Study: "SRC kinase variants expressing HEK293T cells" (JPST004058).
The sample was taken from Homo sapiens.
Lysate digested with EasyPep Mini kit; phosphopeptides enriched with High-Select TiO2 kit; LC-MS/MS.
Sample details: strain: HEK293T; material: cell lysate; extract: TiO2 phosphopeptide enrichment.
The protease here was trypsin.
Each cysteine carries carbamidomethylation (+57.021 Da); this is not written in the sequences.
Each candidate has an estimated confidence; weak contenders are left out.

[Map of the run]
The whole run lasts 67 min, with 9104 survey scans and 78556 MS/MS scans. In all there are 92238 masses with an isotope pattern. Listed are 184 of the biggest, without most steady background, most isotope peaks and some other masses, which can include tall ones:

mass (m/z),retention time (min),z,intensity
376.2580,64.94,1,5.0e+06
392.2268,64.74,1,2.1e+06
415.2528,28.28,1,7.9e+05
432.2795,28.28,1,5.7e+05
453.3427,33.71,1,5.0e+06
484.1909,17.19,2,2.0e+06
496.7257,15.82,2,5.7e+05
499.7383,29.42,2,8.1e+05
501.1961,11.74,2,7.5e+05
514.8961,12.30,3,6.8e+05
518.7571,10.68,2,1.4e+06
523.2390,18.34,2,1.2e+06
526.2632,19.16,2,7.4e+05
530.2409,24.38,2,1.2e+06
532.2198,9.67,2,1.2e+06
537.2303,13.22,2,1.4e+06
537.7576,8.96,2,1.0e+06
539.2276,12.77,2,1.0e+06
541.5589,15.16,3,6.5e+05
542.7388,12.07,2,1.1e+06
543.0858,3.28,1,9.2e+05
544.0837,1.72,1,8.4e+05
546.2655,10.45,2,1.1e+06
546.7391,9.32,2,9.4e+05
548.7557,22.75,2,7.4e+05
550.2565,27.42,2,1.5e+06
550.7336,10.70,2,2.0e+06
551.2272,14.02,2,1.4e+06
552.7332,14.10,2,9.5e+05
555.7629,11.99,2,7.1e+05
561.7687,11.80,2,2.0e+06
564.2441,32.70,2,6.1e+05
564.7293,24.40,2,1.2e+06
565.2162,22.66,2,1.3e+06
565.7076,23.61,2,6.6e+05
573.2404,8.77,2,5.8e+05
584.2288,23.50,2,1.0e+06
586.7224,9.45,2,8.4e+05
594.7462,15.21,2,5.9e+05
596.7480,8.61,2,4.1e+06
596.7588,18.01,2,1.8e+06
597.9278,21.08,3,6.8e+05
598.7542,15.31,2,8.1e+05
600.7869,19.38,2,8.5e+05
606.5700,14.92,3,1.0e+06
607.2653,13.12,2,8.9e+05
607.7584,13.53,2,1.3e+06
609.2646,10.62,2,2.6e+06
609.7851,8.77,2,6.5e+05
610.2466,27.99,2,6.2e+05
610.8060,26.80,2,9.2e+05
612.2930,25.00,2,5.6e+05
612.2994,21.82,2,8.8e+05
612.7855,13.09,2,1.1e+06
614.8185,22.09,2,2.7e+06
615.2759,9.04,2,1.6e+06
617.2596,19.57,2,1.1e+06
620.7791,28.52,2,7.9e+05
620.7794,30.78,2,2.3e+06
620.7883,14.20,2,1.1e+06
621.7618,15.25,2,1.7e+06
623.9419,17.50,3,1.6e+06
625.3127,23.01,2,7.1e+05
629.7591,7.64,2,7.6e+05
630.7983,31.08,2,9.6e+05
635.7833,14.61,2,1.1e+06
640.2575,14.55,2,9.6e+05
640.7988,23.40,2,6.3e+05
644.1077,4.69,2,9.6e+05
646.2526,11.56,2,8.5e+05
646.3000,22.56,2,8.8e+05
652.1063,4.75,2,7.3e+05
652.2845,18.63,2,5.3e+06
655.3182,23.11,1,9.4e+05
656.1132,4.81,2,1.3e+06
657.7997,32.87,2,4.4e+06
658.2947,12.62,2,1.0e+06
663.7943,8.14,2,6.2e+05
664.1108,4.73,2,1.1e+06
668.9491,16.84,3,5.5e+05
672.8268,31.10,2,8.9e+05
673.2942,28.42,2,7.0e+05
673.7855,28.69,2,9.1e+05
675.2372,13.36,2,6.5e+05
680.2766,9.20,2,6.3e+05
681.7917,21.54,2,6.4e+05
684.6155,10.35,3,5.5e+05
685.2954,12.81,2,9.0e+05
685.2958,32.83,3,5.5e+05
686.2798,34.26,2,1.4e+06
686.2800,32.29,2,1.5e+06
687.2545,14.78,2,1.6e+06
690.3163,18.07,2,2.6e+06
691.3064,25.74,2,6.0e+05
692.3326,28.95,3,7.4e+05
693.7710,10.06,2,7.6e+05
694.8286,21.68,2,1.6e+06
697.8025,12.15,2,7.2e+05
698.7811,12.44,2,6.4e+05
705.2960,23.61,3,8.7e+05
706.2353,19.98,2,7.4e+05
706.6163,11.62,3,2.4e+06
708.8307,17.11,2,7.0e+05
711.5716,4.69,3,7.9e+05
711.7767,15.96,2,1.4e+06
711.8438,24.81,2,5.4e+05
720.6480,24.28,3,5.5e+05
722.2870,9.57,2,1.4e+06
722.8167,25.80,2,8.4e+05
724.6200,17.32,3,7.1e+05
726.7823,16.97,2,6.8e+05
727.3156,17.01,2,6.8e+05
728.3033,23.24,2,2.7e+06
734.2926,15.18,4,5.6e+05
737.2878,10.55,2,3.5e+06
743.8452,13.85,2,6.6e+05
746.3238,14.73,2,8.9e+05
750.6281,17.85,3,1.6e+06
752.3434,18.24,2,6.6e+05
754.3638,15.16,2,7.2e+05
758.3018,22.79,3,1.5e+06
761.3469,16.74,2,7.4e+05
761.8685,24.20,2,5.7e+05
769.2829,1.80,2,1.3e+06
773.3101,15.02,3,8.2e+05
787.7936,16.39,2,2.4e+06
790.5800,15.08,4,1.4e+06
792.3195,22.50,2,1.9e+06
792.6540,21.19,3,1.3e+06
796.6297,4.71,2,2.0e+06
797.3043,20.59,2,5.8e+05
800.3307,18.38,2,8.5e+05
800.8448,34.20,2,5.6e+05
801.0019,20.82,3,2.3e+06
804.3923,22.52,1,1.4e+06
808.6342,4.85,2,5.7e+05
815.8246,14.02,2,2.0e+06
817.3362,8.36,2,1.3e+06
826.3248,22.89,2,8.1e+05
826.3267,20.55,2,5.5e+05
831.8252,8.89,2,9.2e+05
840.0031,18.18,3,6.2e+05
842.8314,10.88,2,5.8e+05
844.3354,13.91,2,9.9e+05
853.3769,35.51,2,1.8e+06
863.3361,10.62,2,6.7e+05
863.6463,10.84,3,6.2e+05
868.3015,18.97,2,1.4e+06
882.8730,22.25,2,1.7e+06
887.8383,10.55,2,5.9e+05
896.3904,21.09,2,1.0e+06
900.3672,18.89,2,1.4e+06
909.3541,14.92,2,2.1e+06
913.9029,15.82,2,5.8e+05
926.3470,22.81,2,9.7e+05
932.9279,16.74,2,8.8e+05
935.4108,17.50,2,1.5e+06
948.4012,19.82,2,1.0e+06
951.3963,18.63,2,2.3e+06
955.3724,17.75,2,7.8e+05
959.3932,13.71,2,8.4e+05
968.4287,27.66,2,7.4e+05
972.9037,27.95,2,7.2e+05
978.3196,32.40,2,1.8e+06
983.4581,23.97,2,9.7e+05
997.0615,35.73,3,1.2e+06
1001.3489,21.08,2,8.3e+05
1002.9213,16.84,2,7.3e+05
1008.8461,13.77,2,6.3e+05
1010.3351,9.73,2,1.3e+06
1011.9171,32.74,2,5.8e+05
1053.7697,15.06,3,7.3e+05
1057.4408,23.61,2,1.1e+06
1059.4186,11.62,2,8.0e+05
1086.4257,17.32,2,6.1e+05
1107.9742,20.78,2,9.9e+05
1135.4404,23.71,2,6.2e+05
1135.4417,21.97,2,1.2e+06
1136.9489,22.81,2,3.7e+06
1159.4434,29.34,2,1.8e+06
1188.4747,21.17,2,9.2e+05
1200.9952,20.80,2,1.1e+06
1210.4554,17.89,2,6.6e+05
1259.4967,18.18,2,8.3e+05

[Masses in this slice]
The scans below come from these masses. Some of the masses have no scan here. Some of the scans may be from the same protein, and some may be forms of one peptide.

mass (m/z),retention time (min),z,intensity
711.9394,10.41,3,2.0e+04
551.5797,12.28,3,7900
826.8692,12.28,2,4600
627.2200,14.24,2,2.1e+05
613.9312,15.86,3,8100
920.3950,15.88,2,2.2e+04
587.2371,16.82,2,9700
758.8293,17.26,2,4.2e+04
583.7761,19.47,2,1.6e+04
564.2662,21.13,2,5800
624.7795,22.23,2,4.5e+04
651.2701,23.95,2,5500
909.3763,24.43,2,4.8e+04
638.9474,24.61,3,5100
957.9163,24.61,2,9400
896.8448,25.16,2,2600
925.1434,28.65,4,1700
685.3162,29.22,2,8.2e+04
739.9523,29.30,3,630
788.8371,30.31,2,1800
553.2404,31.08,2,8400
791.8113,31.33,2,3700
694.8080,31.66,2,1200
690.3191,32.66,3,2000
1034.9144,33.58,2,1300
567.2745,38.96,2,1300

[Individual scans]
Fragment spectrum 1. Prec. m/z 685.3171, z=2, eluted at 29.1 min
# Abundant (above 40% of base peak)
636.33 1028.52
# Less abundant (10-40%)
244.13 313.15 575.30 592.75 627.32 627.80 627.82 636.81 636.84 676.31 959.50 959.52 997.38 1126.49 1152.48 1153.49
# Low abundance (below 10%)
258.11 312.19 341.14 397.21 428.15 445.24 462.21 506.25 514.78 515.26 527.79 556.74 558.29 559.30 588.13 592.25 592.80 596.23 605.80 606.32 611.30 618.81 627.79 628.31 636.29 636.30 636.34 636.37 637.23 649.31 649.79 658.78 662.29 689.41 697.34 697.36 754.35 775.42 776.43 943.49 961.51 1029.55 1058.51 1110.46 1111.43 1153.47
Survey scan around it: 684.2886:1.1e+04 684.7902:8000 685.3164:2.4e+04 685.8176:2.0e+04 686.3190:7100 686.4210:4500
Suggested sequence: DKS[Phospho]PSSLLEDAK (0.99)
Identified fragments:
244.13: b2
313.15: b3-98
575.30: y5
627.80: y11^2
636.33: prec-98^2
676.31: prec-18^2
697.34: b7-98
775.42: y7
959.50: y9
1028.52: y10-98
1126.49: y10
1152.48: b10
1153.49: b10 M+1

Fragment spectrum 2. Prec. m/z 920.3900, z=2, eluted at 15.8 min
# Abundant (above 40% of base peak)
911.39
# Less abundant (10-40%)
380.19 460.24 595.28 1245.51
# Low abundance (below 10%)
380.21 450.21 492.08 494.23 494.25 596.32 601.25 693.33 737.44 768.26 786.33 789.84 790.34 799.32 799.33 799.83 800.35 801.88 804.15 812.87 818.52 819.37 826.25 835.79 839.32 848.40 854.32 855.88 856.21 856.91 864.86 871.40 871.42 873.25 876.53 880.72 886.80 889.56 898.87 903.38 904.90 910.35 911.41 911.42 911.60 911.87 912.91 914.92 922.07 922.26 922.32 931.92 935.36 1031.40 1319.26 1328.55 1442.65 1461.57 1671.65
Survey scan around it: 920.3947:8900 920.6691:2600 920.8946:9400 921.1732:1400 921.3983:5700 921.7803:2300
Suggested sequence: ELHNTPY[Phospho]GTASEPSEK (0.98)
Identified fragments:
380.19: b3
450.21: internal HNTP
460.24: y4
494.23: b4
595.28: b5
790.34: y14-18^2
799.33: y14^2
848.40: y8
855.88: y15^2
871.40: prec-98^2
911.39: prec-18^2
911.87: prec-17^2
935.36: b7
1245.51: y11
1328.55: y12-18

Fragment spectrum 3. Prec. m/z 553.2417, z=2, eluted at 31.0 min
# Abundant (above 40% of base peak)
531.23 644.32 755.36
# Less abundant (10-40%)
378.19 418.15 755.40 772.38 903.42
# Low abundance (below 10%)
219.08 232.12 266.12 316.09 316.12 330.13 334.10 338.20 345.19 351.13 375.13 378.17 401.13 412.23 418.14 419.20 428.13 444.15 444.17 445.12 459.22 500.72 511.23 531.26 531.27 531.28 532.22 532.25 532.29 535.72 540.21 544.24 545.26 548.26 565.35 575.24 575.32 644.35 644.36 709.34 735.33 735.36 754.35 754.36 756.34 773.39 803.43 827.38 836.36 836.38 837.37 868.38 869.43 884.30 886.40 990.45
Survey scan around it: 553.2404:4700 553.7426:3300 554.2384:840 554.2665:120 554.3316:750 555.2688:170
Suggested sequence: DSMQLIY[Phospho]R (0.99)
Identified fragments:
334.10: b3
418.15: y2
444.15: b4-18
531.23: y3
544.24: prec-18^2
644.32: y4
755.36: y5-17
772.38: y5
886.40: y6-17
903.42: y6
990.45: y7

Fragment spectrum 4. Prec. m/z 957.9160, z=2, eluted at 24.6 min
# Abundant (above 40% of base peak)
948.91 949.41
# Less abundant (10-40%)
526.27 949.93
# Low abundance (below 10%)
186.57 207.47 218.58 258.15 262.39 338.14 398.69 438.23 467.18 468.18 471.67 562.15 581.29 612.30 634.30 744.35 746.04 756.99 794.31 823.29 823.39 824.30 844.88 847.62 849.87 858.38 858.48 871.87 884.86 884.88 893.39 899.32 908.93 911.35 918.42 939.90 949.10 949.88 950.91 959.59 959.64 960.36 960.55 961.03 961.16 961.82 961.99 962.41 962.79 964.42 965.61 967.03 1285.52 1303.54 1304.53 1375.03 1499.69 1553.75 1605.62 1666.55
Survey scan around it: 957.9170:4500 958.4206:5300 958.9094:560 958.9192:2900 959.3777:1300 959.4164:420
Suggested sequence: EAEHLY[Phospho]HTLESSYQK (0.99)
Identified fragments:
438.23: y3
467.18: b4
471.67: b7-18^2
612.30: y5
823.29: b6
884.86: b14^2
884.88: y14-17^2
893.39: y14^2
908.93: prec-98^2
948.91: prec-18^2
949.41: prec-17^2
960.36: b7
1285.52: b10-18
1303.54: b10
1304.53: b10 M+1

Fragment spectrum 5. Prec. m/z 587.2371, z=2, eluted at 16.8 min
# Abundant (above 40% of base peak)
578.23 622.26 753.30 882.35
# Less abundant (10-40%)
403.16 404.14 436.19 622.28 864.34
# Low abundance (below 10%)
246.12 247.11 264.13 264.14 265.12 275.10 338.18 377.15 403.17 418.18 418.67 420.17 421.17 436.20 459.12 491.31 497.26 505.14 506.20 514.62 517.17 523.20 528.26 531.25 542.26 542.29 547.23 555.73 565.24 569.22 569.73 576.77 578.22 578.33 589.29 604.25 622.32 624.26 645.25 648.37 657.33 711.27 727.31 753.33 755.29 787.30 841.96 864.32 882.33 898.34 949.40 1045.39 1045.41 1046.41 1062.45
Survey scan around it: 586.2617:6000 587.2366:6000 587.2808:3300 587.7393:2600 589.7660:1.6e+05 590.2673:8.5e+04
Suggested sequence: QYEMGECTR (0.99)
Identified fragments:
264.13: a2
275.10: b2-17
377.15: y6^2
403.16: b3-18
404.14: b3-17
418.18: y3-18
421.17: b3
436.19: y3
523.20: y8^2
547.23: y4-18
565.24: y4
578.23: prec-18^2
604.25: y5-18
622.26: y5
753.30: y6
864.34: y7-18
882.35: y7
1045.41: y8

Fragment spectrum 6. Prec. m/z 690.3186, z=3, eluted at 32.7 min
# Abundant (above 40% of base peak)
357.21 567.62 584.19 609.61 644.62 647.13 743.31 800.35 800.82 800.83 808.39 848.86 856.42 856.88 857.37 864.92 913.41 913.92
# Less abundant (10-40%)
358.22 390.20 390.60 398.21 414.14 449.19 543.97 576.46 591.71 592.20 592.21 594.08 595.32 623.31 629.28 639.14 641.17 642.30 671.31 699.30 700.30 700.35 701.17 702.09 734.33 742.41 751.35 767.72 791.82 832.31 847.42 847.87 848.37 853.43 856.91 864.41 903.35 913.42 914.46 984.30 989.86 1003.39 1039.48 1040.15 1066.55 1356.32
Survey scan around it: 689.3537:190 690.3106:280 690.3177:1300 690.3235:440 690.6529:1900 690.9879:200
Suggested sequence: GSVILDSGHLSTAS[Phospho]SSDDLK (0.35) or GSVILDSGHLSTASS[Phospho]SDDLK (0.25) or GSVILDSGHLST[Phospho]ASSSDDLK (0.15) or GSVILDSGHLSTASSS[Phospho]DDLK (0.10)
Identified fragments for the first candidate:
642.30: y18^3
671.31: y19^3
699.30: y13^2
751.35: y15-98^2
791.82: y15-17^2
800.35: y15^2
847.87: b17^2
848.37: y16-17^2
856.88: y16^2
864.41: y17-98^2
913.41: y17^2
913.92: y17^2 M+1
1003.39: y9
1066.55: b11

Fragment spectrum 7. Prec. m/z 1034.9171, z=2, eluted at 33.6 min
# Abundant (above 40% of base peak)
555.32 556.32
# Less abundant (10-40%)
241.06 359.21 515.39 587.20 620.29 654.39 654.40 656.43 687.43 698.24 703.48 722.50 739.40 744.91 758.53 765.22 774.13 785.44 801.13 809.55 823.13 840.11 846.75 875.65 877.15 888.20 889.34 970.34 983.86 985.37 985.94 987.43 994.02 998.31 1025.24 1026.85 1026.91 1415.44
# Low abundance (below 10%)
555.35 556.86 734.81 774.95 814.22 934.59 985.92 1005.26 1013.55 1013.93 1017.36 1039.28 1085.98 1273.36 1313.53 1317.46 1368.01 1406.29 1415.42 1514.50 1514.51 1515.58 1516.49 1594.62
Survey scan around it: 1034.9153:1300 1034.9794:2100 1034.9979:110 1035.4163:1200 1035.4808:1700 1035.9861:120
Suggested sequence: GDSES[Phospho]EEDEDLEVPVPSR (0.50) or GDS[Phospho]ESEEDEDLEVPVPSR (0.10)
Identified fragments for the first candidate:
555.32: y5
587.20: b6-98
654.40: y6
814.22: b7
985.92: prec-98^2
1317.46: b12-98
1415.44: b12
1514.50: b13

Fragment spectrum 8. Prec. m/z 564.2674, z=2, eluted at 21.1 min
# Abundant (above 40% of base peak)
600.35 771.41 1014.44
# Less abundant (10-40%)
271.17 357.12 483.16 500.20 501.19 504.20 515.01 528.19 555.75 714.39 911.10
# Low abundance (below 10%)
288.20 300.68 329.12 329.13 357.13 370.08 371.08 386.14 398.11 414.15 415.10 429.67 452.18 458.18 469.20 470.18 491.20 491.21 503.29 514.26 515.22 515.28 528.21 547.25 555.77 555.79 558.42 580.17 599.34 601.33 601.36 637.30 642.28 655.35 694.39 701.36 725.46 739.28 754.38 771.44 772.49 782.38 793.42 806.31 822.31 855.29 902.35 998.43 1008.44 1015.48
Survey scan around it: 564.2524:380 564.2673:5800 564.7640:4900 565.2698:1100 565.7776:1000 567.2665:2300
Suggested sequence: LY[Phospho]GNPNTLR (0.99)
Identified fragments:
271.17: y2-17
288.20: y2
300.68: y5^2
329.13: a2
357.12: b2
386.14: a3
415.10: internal Y[Phospho]GN
503.29: y4
515.28: prec-98^2
528.19: b4
555.75: prec-17^2
600.35: y5
714.39: y6
739.28: b6
754.38: y7-17
771.41: y7
822.31: b7-18
1014.44: y8

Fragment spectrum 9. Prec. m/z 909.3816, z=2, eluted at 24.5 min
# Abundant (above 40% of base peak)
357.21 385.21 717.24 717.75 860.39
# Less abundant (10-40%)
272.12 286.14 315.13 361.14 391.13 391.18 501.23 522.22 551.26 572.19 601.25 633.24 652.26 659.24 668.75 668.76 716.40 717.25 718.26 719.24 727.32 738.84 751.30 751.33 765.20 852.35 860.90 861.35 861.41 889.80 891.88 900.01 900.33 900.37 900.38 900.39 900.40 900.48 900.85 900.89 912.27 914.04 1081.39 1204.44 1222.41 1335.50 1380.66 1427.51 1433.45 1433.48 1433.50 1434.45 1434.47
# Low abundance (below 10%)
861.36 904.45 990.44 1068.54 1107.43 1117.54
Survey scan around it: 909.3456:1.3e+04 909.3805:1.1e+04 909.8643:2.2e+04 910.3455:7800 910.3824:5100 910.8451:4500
Suggested sequence: ENVSALDMEKES[Phospho]EEK (0.90)
Identified fragments:
501.23: b5
572.19: y4
738.84: y13-98^2
860.39: b8
900.38: prec-18^2
900.85: prec-17^2
1117.54: b10
1204.44: y9

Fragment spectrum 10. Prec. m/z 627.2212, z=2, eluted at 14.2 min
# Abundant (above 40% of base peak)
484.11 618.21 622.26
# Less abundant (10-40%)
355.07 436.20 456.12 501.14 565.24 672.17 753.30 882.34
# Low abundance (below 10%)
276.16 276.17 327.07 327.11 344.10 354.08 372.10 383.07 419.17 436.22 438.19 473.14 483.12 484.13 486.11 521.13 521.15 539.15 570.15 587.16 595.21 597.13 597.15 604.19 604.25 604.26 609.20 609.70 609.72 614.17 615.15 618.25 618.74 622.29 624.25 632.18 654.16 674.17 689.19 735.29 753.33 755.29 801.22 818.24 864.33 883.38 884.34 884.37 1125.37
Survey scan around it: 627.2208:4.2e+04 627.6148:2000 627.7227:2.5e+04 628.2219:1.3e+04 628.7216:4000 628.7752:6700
Compared with scan 5, the neutral mass is about 79.97 Da heavier. Shared peaks include scan 5's y3, y4, y5, y6 and y7. Moved by the same mass: scan 5's b3 to 501.14, y8 to 1125.37.
Suggested sequence: QY[Phospho]EMGECTR (0.99)
Identified fragments:
276.17: y2
344.10: a2
354.08: b2-18
355.07: b2-17
372.10: b2
419.17: y3-17
436.20: y3
473.14: a3
483.12: b3-18
484.11: b3-17
501.14: b3
565.24: y4
604.19: a4
604.25: y5-18
614.17: b4-18
615.15: b4-17
618.21: prec-18^2
622.26: y5
632.18: b4
672.17: b5-17
689.19: b5
735.29: y6-18
753.30: y6
801.22: b6-17
818.24: b6
864.33: y7-18
882.34: y7
1125.37: y8

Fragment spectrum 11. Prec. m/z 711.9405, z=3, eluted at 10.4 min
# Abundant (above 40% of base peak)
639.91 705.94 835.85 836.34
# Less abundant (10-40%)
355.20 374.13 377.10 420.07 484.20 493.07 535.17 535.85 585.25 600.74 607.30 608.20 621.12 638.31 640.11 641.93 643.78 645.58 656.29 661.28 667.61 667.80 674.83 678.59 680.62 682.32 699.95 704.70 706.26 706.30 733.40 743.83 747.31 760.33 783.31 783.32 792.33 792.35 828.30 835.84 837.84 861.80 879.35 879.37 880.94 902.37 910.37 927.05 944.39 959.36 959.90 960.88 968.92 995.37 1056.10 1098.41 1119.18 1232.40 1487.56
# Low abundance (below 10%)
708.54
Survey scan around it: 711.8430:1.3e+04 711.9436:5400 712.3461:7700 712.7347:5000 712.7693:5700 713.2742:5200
Suggested sequence: TDCSSGDASRPSSDNADS[Phospho]PK (0.50) or TDCSSGDASRPSS[Phospho]DNADSPK (0.25) or TDCSSGDASRPS[Phospho]SDNADSPK (0.10)
Identified fragments for the first candidate:
608.20: b6
705.94: prec-18^3
706.26: prec-17^3
706.30: y13^2
783.31: y15-18^2
792.33: y15^2
835.84: y16^2
879.35: y17^2
902.37: y9-98
910.37: y18-98^2
959.36: y18^2

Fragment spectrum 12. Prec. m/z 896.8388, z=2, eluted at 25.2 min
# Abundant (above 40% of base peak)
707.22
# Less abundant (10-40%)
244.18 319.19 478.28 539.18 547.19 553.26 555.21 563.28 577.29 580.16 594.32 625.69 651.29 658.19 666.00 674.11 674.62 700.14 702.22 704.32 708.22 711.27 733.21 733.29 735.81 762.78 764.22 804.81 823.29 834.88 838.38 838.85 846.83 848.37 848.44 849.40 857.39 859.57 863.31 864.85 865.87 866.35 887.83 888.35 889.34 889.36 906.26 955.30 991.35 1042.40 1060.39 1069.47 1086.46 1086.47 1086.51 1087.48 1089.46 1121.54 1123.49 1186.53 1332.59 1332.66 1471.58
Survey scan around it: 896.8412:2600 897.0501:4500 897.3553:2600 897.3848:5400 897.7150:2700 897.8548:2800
Suggested sequence: CY[Phospho]GFVTM[Oxidation]STSDEATK (0.90)
Identified fragments:
319.19: y3
547.19: internal Y[Phospho]GFV
563.28: y5
707.22: b5
838.38: y8
864.85: prec-64^2
887.83: prec-18^2
888.35: prec-17^2
955.30: b7
1086.46: y10
1332.59: y12

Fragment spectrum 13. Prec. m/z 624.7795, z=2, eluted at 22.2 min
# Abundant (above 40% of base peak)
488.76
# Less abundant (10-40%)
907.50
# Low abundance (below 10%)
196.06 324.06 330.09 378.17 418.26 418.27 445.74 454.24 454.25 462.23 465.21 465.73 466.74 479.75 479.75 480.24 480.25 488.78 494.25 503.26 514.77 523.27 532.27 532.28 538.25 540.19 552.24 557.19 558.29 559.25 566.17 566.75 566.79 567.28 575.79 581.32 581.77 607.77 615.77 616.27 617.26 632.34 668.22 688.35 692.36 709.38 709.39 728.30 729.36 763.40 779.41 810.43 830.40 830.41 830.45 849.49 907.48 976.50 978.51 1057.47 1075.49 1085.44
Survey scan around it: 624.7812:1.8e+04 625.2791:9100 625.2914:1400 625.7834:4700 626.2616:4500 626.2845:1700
Suggested sequence: SSS[Phospho]PTQYGLTK (0.90) or SS[Phospho]SPTQYGLTK (0.05)
Identified fragments for the first candidate:
324.06: b3-18
418.26: y4
454.25: y8^2
462.23: internal QYGL
488.76: y9-98^2
532.27: y10-98^2
575.79: prec-98^2
581.32: y5
615.77: prec-18^2
616.27: prec-17^2
668.22: b6
692.36: y6-17
709.39: y6
810.43: y7
907.50: y8
976.50: y9-98
1057.47: y9-17

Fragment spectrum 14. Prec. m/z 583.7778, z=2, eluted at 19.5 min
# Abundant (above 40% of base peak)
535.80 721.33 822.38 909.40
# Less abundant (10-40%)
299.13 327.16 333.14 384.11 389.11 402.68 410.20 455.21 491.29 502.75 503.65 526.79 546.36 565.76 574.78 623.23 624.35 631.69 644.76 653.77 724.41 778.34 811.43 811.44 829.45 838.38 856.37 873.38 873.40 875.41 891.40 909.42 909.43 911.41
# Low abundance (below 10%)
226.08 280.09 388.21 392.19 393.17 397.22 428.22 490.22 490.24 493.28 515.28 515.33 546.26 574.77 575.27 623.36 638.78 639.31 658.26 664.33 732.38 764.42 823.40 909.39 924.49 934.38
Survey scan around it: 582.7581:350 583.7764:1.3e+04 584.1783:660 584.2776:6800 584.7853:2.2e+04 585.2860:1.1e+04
Suggested sequence: GSISTPNS[Phospho]PVK (0.90)
Identified fragments:
327.16: b4-18
402.68: y7-18^2
428.22: b5-18
455.21: y8^2
502.75: y9-18^2
546.26: y10-18^2
574.77: prec-18^2
575.27: prec-17^2
623.36: y6-98
639.31: b7-18
721.33: y6
724.41: y7-98
811.43: y8-98
822.38: y7
823.40: b9-98
891.40: y8-18
909.40: y8

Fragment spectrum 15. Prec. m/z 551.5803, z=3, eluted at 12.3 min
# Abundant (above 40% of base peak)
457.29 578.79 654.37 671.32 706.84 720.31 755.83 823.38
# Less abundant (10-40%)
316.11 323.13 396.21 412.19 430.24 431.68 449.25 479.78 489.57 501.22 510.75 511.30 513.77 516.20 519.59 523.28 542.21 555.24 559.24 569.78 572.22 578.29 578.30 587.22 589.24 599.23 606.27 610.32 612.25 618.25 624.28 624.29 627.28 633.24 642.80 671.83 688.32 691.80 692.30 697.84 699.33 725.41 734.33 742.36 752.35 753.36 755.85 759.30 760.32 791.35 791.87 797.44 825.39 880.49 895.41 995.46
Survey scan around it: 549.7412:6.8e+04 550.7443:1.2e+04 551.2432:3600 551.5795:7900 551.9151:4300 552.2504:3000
Suggested sequence: AAAGEEETAAAGS[Phospho]PGRK (0.99)
Identified fragments:
316.11: internal GEE
412.19: y8^2
449.25: y10-98^2
457.29: y4
513.77: y11-98^2
578.29: y12-98^2
578.79: y12-98^2 M+1
606.27: y5-18
624.29: y5
627.28: y12^2
654.37: y7-98
671.32: y14-98^2
691.80: y13^2
692.30: y13^2 M+1
706.84: y15-98^2
720.31: y14^2
725.41: y8-98
734.33: y7-18
742.36: y16-98^2
752.35: y7
755.83: y15^2
759.30: b8
791.35: y16^2
823.38: y8
995.46: y10

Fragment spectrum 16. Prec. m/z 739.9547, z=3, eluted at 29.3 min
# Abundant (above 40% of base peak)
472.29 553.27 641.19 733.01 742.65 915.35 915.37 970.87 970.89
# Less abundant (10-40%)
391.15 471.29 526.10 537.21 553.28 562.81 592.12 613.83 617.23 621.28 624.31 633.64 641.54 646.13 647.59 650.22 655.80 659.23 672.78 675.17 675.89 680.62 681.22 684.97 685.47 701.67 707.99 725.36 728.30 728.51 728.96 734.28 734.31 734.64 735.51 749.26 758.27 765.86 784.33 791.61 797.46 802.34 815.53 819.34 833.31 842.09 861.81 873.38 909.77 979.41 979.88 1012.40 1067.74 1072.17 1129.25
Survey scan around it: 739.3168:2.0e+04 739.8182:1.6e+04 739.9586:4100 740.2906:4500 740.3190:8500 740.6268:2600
Suggested sequence: MEQPFY[Phospho]HDDSYTATGYGR (0.30) or MEQPFYHDDSY[Phospho]TATGYGR (0.20) or MEQPFYHDDS[Phospho]YTATGYGR (0.10)
Identified fragments for the first candidate:
553.27: y5
624.31: y6
725.36: y7
734.28: prec-17^3
833.31: b13^2
915.37: y15^2
970.87: y16-17^2

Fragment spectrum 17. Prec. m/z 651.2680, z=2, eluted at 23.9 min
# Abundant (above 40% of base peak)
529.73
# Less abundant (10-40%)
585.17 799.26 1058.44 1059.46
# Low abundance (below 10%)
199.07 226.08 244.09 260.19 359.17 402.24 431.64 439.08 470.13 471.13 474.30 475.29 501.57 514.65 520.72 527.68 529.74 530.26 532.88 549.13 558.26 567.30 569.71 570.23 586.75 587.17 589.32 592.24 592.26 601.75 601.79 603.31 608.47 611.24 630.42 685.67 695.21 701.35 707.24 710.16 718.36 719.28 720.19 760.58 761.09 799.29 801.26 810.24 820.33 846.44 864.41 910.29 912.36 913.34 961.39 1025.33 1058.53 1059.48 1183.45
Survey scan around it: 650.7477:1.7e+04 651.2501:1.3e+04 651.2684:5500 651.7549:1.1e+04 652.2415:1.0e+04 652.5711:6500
Suggested sequence: ENPY[Phospho]EDVDLK (0.99)
Identified fragments:
226.08: b2-18
244.09: b2
260.19: y2
470.13: internal PY[Phospho]E
474.30: y4
520.72: y8-18^2
529.73: y8^2
586.75: y9^2
589.32: y5
695.21: b5-18
718.36: y6
799.26: internal PY[Phospho]EDVD
810.24: b6-18
910.29: b7-17
961.39: y7
1025.33: b8-17
1058.44: y8

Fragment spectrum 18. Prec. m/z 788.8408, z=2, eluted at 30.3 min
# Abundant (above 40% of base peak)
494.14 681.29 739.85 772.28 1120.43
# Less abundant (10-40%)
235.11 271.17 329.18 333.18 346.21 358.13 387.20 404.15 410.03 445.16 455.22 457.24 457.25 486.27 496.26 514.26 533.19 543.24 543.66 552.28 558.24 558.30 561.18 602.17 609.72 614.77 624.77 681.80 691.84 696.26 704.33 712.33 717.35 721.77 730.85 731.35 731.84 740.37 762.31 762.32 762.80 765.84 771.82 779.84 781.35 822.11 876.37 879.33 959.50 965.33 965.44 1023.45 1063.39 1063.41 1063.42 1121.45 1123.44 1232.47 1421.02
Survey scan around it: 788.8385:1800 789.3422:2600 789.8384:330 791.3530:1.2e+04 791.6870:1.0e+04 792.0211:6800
Suggested sequence: SQLQGPSS[Phospho]SEYWK (0.90) or SQLQGPS[Phospho]SSEYWK (0.05) or SQLQGPSSS[Phospho]EYWK (0.05)
Identified fragments for the first candidate:
329.18: b3
457.24: b4
496.26: y3
514.26: b5
681.29: y11^2
712.33: y5
739.85: prec-98^2
779.84: prec-18^2
781.35: y6-98
879.33: y6
965.44: y8-98
1063.41: y8
1120.43: y9

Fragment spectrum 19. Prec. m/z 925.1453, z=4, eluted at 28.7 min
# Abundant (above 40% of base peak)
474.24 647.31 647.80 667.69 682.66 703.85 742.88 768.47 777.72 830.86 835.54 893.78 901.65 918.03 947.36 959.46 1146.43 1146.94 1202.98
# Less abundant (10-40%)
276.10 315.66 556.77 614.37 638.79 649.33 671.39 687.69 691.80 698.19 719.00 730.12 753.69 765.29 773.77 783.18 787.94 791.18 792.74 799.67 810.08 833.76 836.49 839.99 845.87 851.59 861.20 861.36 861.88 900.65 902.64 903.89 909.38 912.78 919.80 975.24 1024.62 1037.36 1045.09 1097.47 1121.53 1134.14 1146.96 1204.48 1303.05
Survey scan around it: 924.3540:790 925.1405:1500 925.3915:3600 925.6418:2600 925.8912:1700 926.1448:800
Suggested sequence: M[Oxidation]LPHAPGVQM[Oxidation]QAIPEDAVHEDS[Phospho]GDEDGEDPDKR (0.40) or M[Oxidation]FKSQSAASDTSSQSEQDTSECTTAHSGTTSDRR (0.10) or MLPHAP[Oxidation]GVQM[Oxidation]QAIPEDAVHEDS[Phospho]GDEDGEDPDKR (0.05)
Identified fragments for the first candidate:
315.66: y5^2
474.24: b9^2
638.79: b12-17^2
647.31: b12^2
703.85: b13^2
900.65: prec-98^4
959.46: b18^2
1146.43: y20^2
1202.98: y21^2

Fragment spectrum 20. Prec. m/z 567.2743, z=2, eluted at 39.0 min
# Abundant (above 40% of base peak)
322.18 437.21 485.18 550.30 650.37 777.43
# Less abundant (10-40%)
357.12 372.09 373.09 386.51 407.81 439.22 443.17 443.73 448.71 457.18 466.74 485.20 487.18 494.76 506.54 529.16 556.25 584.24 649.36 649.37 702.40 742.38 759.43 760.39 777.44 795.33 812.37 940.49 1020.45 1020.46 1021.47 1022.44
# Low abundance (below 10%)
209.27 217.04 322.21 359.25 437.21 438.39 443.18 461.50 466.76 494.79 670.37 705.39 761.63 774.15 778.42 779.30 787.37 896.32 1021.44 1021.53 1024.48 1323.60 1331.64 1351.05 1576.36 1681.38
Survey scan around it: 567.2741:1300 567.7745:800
Suggested sequence: IY[Phospho]QVLDFR (0.99)
Identified fragments:
322.18: y2
357.12: b2
372.09: internal Y[Phospho]Q
437.21: y3
457.18: a3
485.18: b3
550.30: y4
556.25: a4
584.24: b4
649.37: y5
759.43: y6-18
760.39: y6-17
777.43: y6
795.33: b6-17
812.37: b6
1020.46: y7

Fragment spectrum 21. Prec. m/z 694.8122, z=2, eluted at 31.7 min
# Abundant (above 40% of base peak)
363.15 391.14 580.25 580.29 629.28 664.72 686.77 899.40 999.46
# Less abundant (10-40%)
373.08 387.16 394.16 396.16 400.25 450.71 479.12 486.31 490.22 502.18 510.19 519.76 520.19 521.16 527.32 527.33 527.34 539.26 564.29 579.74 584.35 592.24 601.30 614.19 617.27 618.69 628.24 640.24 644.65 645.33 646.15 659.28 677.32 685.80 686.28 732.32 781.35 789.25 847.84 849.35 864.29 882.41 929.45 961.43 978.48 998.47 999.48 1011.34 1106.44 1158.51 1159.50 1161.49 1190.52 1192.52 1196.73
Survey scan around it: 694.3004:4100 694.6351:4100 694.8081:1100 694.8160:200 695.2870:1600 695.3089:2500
Suggested sequence: MVCVEY[Phospho]PGVVR (0.99)
Identified fragments:
363.15: a3
391.14: b3
490.22: b4
527.33: y5
579.74: y9^2
629.28: y10^2
685.80: prec-18^2
899.40: y7
998.47: y8
1158.51: y9
1159.50: y9 M+1

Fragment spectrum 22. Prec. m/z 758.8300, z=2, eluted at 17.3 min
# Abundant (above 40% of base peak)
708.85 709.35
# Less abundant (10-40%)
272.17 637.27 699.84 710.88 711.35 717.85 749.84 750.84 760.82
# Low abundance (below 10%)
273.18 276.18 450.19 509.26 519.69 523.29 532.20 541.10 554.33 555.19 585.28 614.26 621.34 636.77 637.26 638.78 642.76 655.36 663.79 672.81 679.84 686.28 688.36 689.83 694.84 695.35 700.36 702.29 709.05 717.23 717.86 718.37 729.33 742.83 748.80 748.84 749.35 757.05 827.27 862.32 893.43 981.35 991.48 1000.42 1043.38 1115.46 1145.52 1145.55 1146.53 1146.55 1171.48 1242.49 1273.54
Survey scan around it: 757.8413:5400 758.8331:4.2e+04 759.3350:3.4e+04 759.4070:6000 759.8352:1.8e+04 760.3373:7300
Suggested sequence: LMTGDTY[Phospho]TAHAGAK (0.85)
Identified fragments:
636.77: y12^2
637.27: y12^2 M+1
655.36: y7
702.29: y13^2
749.84: prec-18^2
862.32: b7
1171.48: y11
1242.49: b11

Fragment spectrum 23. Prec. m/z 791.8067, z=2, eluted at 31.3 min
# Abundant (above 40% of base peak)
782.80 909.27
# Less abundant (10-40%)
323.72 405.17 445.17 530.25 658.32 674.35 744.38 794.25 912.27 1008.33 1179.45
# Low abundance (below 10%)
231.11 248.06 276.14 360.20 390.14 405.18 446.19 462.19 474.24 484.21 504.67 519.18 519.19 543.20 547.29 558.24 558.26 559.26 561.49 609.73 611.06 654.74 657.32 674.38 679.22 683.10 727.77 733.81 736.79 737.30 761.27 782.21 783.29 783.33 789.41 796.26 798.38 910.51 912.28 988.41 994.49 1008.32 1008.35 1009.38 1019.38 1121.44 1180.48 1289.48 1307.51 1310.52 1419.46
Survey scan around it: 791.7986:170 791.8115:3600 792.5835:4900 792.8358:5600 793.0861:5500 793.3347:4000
Suggested sequence: QFEGLVDDCEY[Phospho]K (0.99)
Identified fragments:
390.14: y2
405.18: b3
445.17: b4-17
504.67: y7^2
519.18: y3
558.26: b5-17
657.32: b6-17
674.35: b6
679.22: y4
727.77: y11^2
782.80: prec-18^2
783.29: prec-17^2
794.25: y5
909.27: y6
1008.33: y7
1121.44: y8
1289.48: y10-18
1307.51: y10
1419.46: b11-17

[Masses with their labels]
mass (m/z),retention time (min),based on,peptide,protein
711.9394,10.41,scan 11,TDCSSGDASRPSSDNADS[Phospho]PK (site uncertain),ARHGEF12
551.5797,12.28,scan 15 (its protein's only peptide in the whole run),AAAGEEETAAAGS[Phospho]PGRK,CREBZF (rests on one peptide)
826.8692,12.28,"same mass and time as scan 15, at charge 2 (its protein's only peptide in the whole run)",AAAGEEETAAAGS[Phospho]PGRK,CREBZF (rests on one peptide)
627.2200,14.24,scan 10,QY[Phospho]EMGECTR,U2AF1 (or a close relative)
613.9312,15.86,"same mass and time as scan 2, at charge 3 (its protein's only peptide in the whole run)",ELHNTPY[Phospho]GTASEPSEK,KCTD5 (rests on one peptide)
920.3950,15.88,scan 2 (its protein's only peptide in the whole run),ELHNTPY[Phospho]GTASEPSEK,KCTD5 (rests on one peptide)
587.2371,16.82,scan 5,QYEMGECTR,U2AF1 (or a close relative)
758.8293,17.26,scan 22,LMTGDTY[Phospho]TAHAGAK,ABL2 (or a close relative)
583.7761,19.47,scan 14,GSISTPNS[Phospho]PVK,TTC28
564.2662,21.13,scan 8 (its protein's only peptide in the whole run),LY[Phospho]GNPNTLR,TBCC (rests on one peptide)
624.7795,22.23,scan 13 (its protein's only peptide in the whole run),SSS[Phospho]PTQYGLTK (site uncertain),MAP3K20 (rests on one peptide)
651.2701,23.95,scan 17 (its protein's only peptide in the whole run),ENPY[Phospho]EDVDLK,DENND2B (rests on one peptide)
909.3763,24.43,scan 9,ENVSALDMEKES[Phospho]EEK,PNN
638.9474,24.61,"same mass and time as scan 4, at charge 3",EAEHLY[Phospho]HTLESSYQK,CLASP1
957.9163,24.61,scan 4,EAEHLY[Phospho]HTLESSYQK,CLASP1
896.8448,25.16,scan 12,CY[Phospho]GFVTM[Oxidation]STSDEATK,SAFB2
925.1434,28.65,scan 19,M[Oxidation]LPHAPGVQM[Oxidation]QAIPEDAVHEDS[Phospho]GDEDGEDPDKR (only a guess),"HDAC2, if the peptide is right"
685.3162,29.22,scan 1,DKS[Phospho]PSSLLEDAK,ABL2
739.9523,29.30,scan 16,MEQPFY[Phospho]HDDSYTATGYGR (only a guess),"JUNB, if the peptide is right"
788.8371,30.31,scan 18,SQLQGPSS[Phospho]SEYWK (site uncertain),CUX1
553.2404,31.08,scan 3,DSMQLIY[Phospho]R,SNAPC4
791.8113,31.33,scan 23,QFEGLVDDCEY[Phospho]K,DLGAP5
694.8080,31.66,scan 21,MVCVEY[Phospho]PGVVR,GTF3C5
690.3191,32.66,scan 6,GSVILDSGHLSTAS[Phospho]SSDDLK (site uncertain),MYO18A
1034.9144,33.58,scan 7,GDSES[Phospho]EEDEDLEVPVPSR (only a guess),"PRKAR2A, if the peptide is right"
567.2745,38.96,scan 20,IY[Phospho]QVLDFR,GTF3C5

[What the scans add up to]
- Scans 1 and 22: 2 peptides of Tyrosine-protein kinase ABL2 (ABL2, P42684). These scans cover residues 433-446 and 629-640 of its 1182 residues. 1 of the peptides could also come from a close relative.
- Scans 20 and 21: 2 peptides of General transcription factor 3C polypeptide 5 (GTF3C5, Q9Y5Q8). These scans cover residues 24-34 and 315-322 of its 519 residues.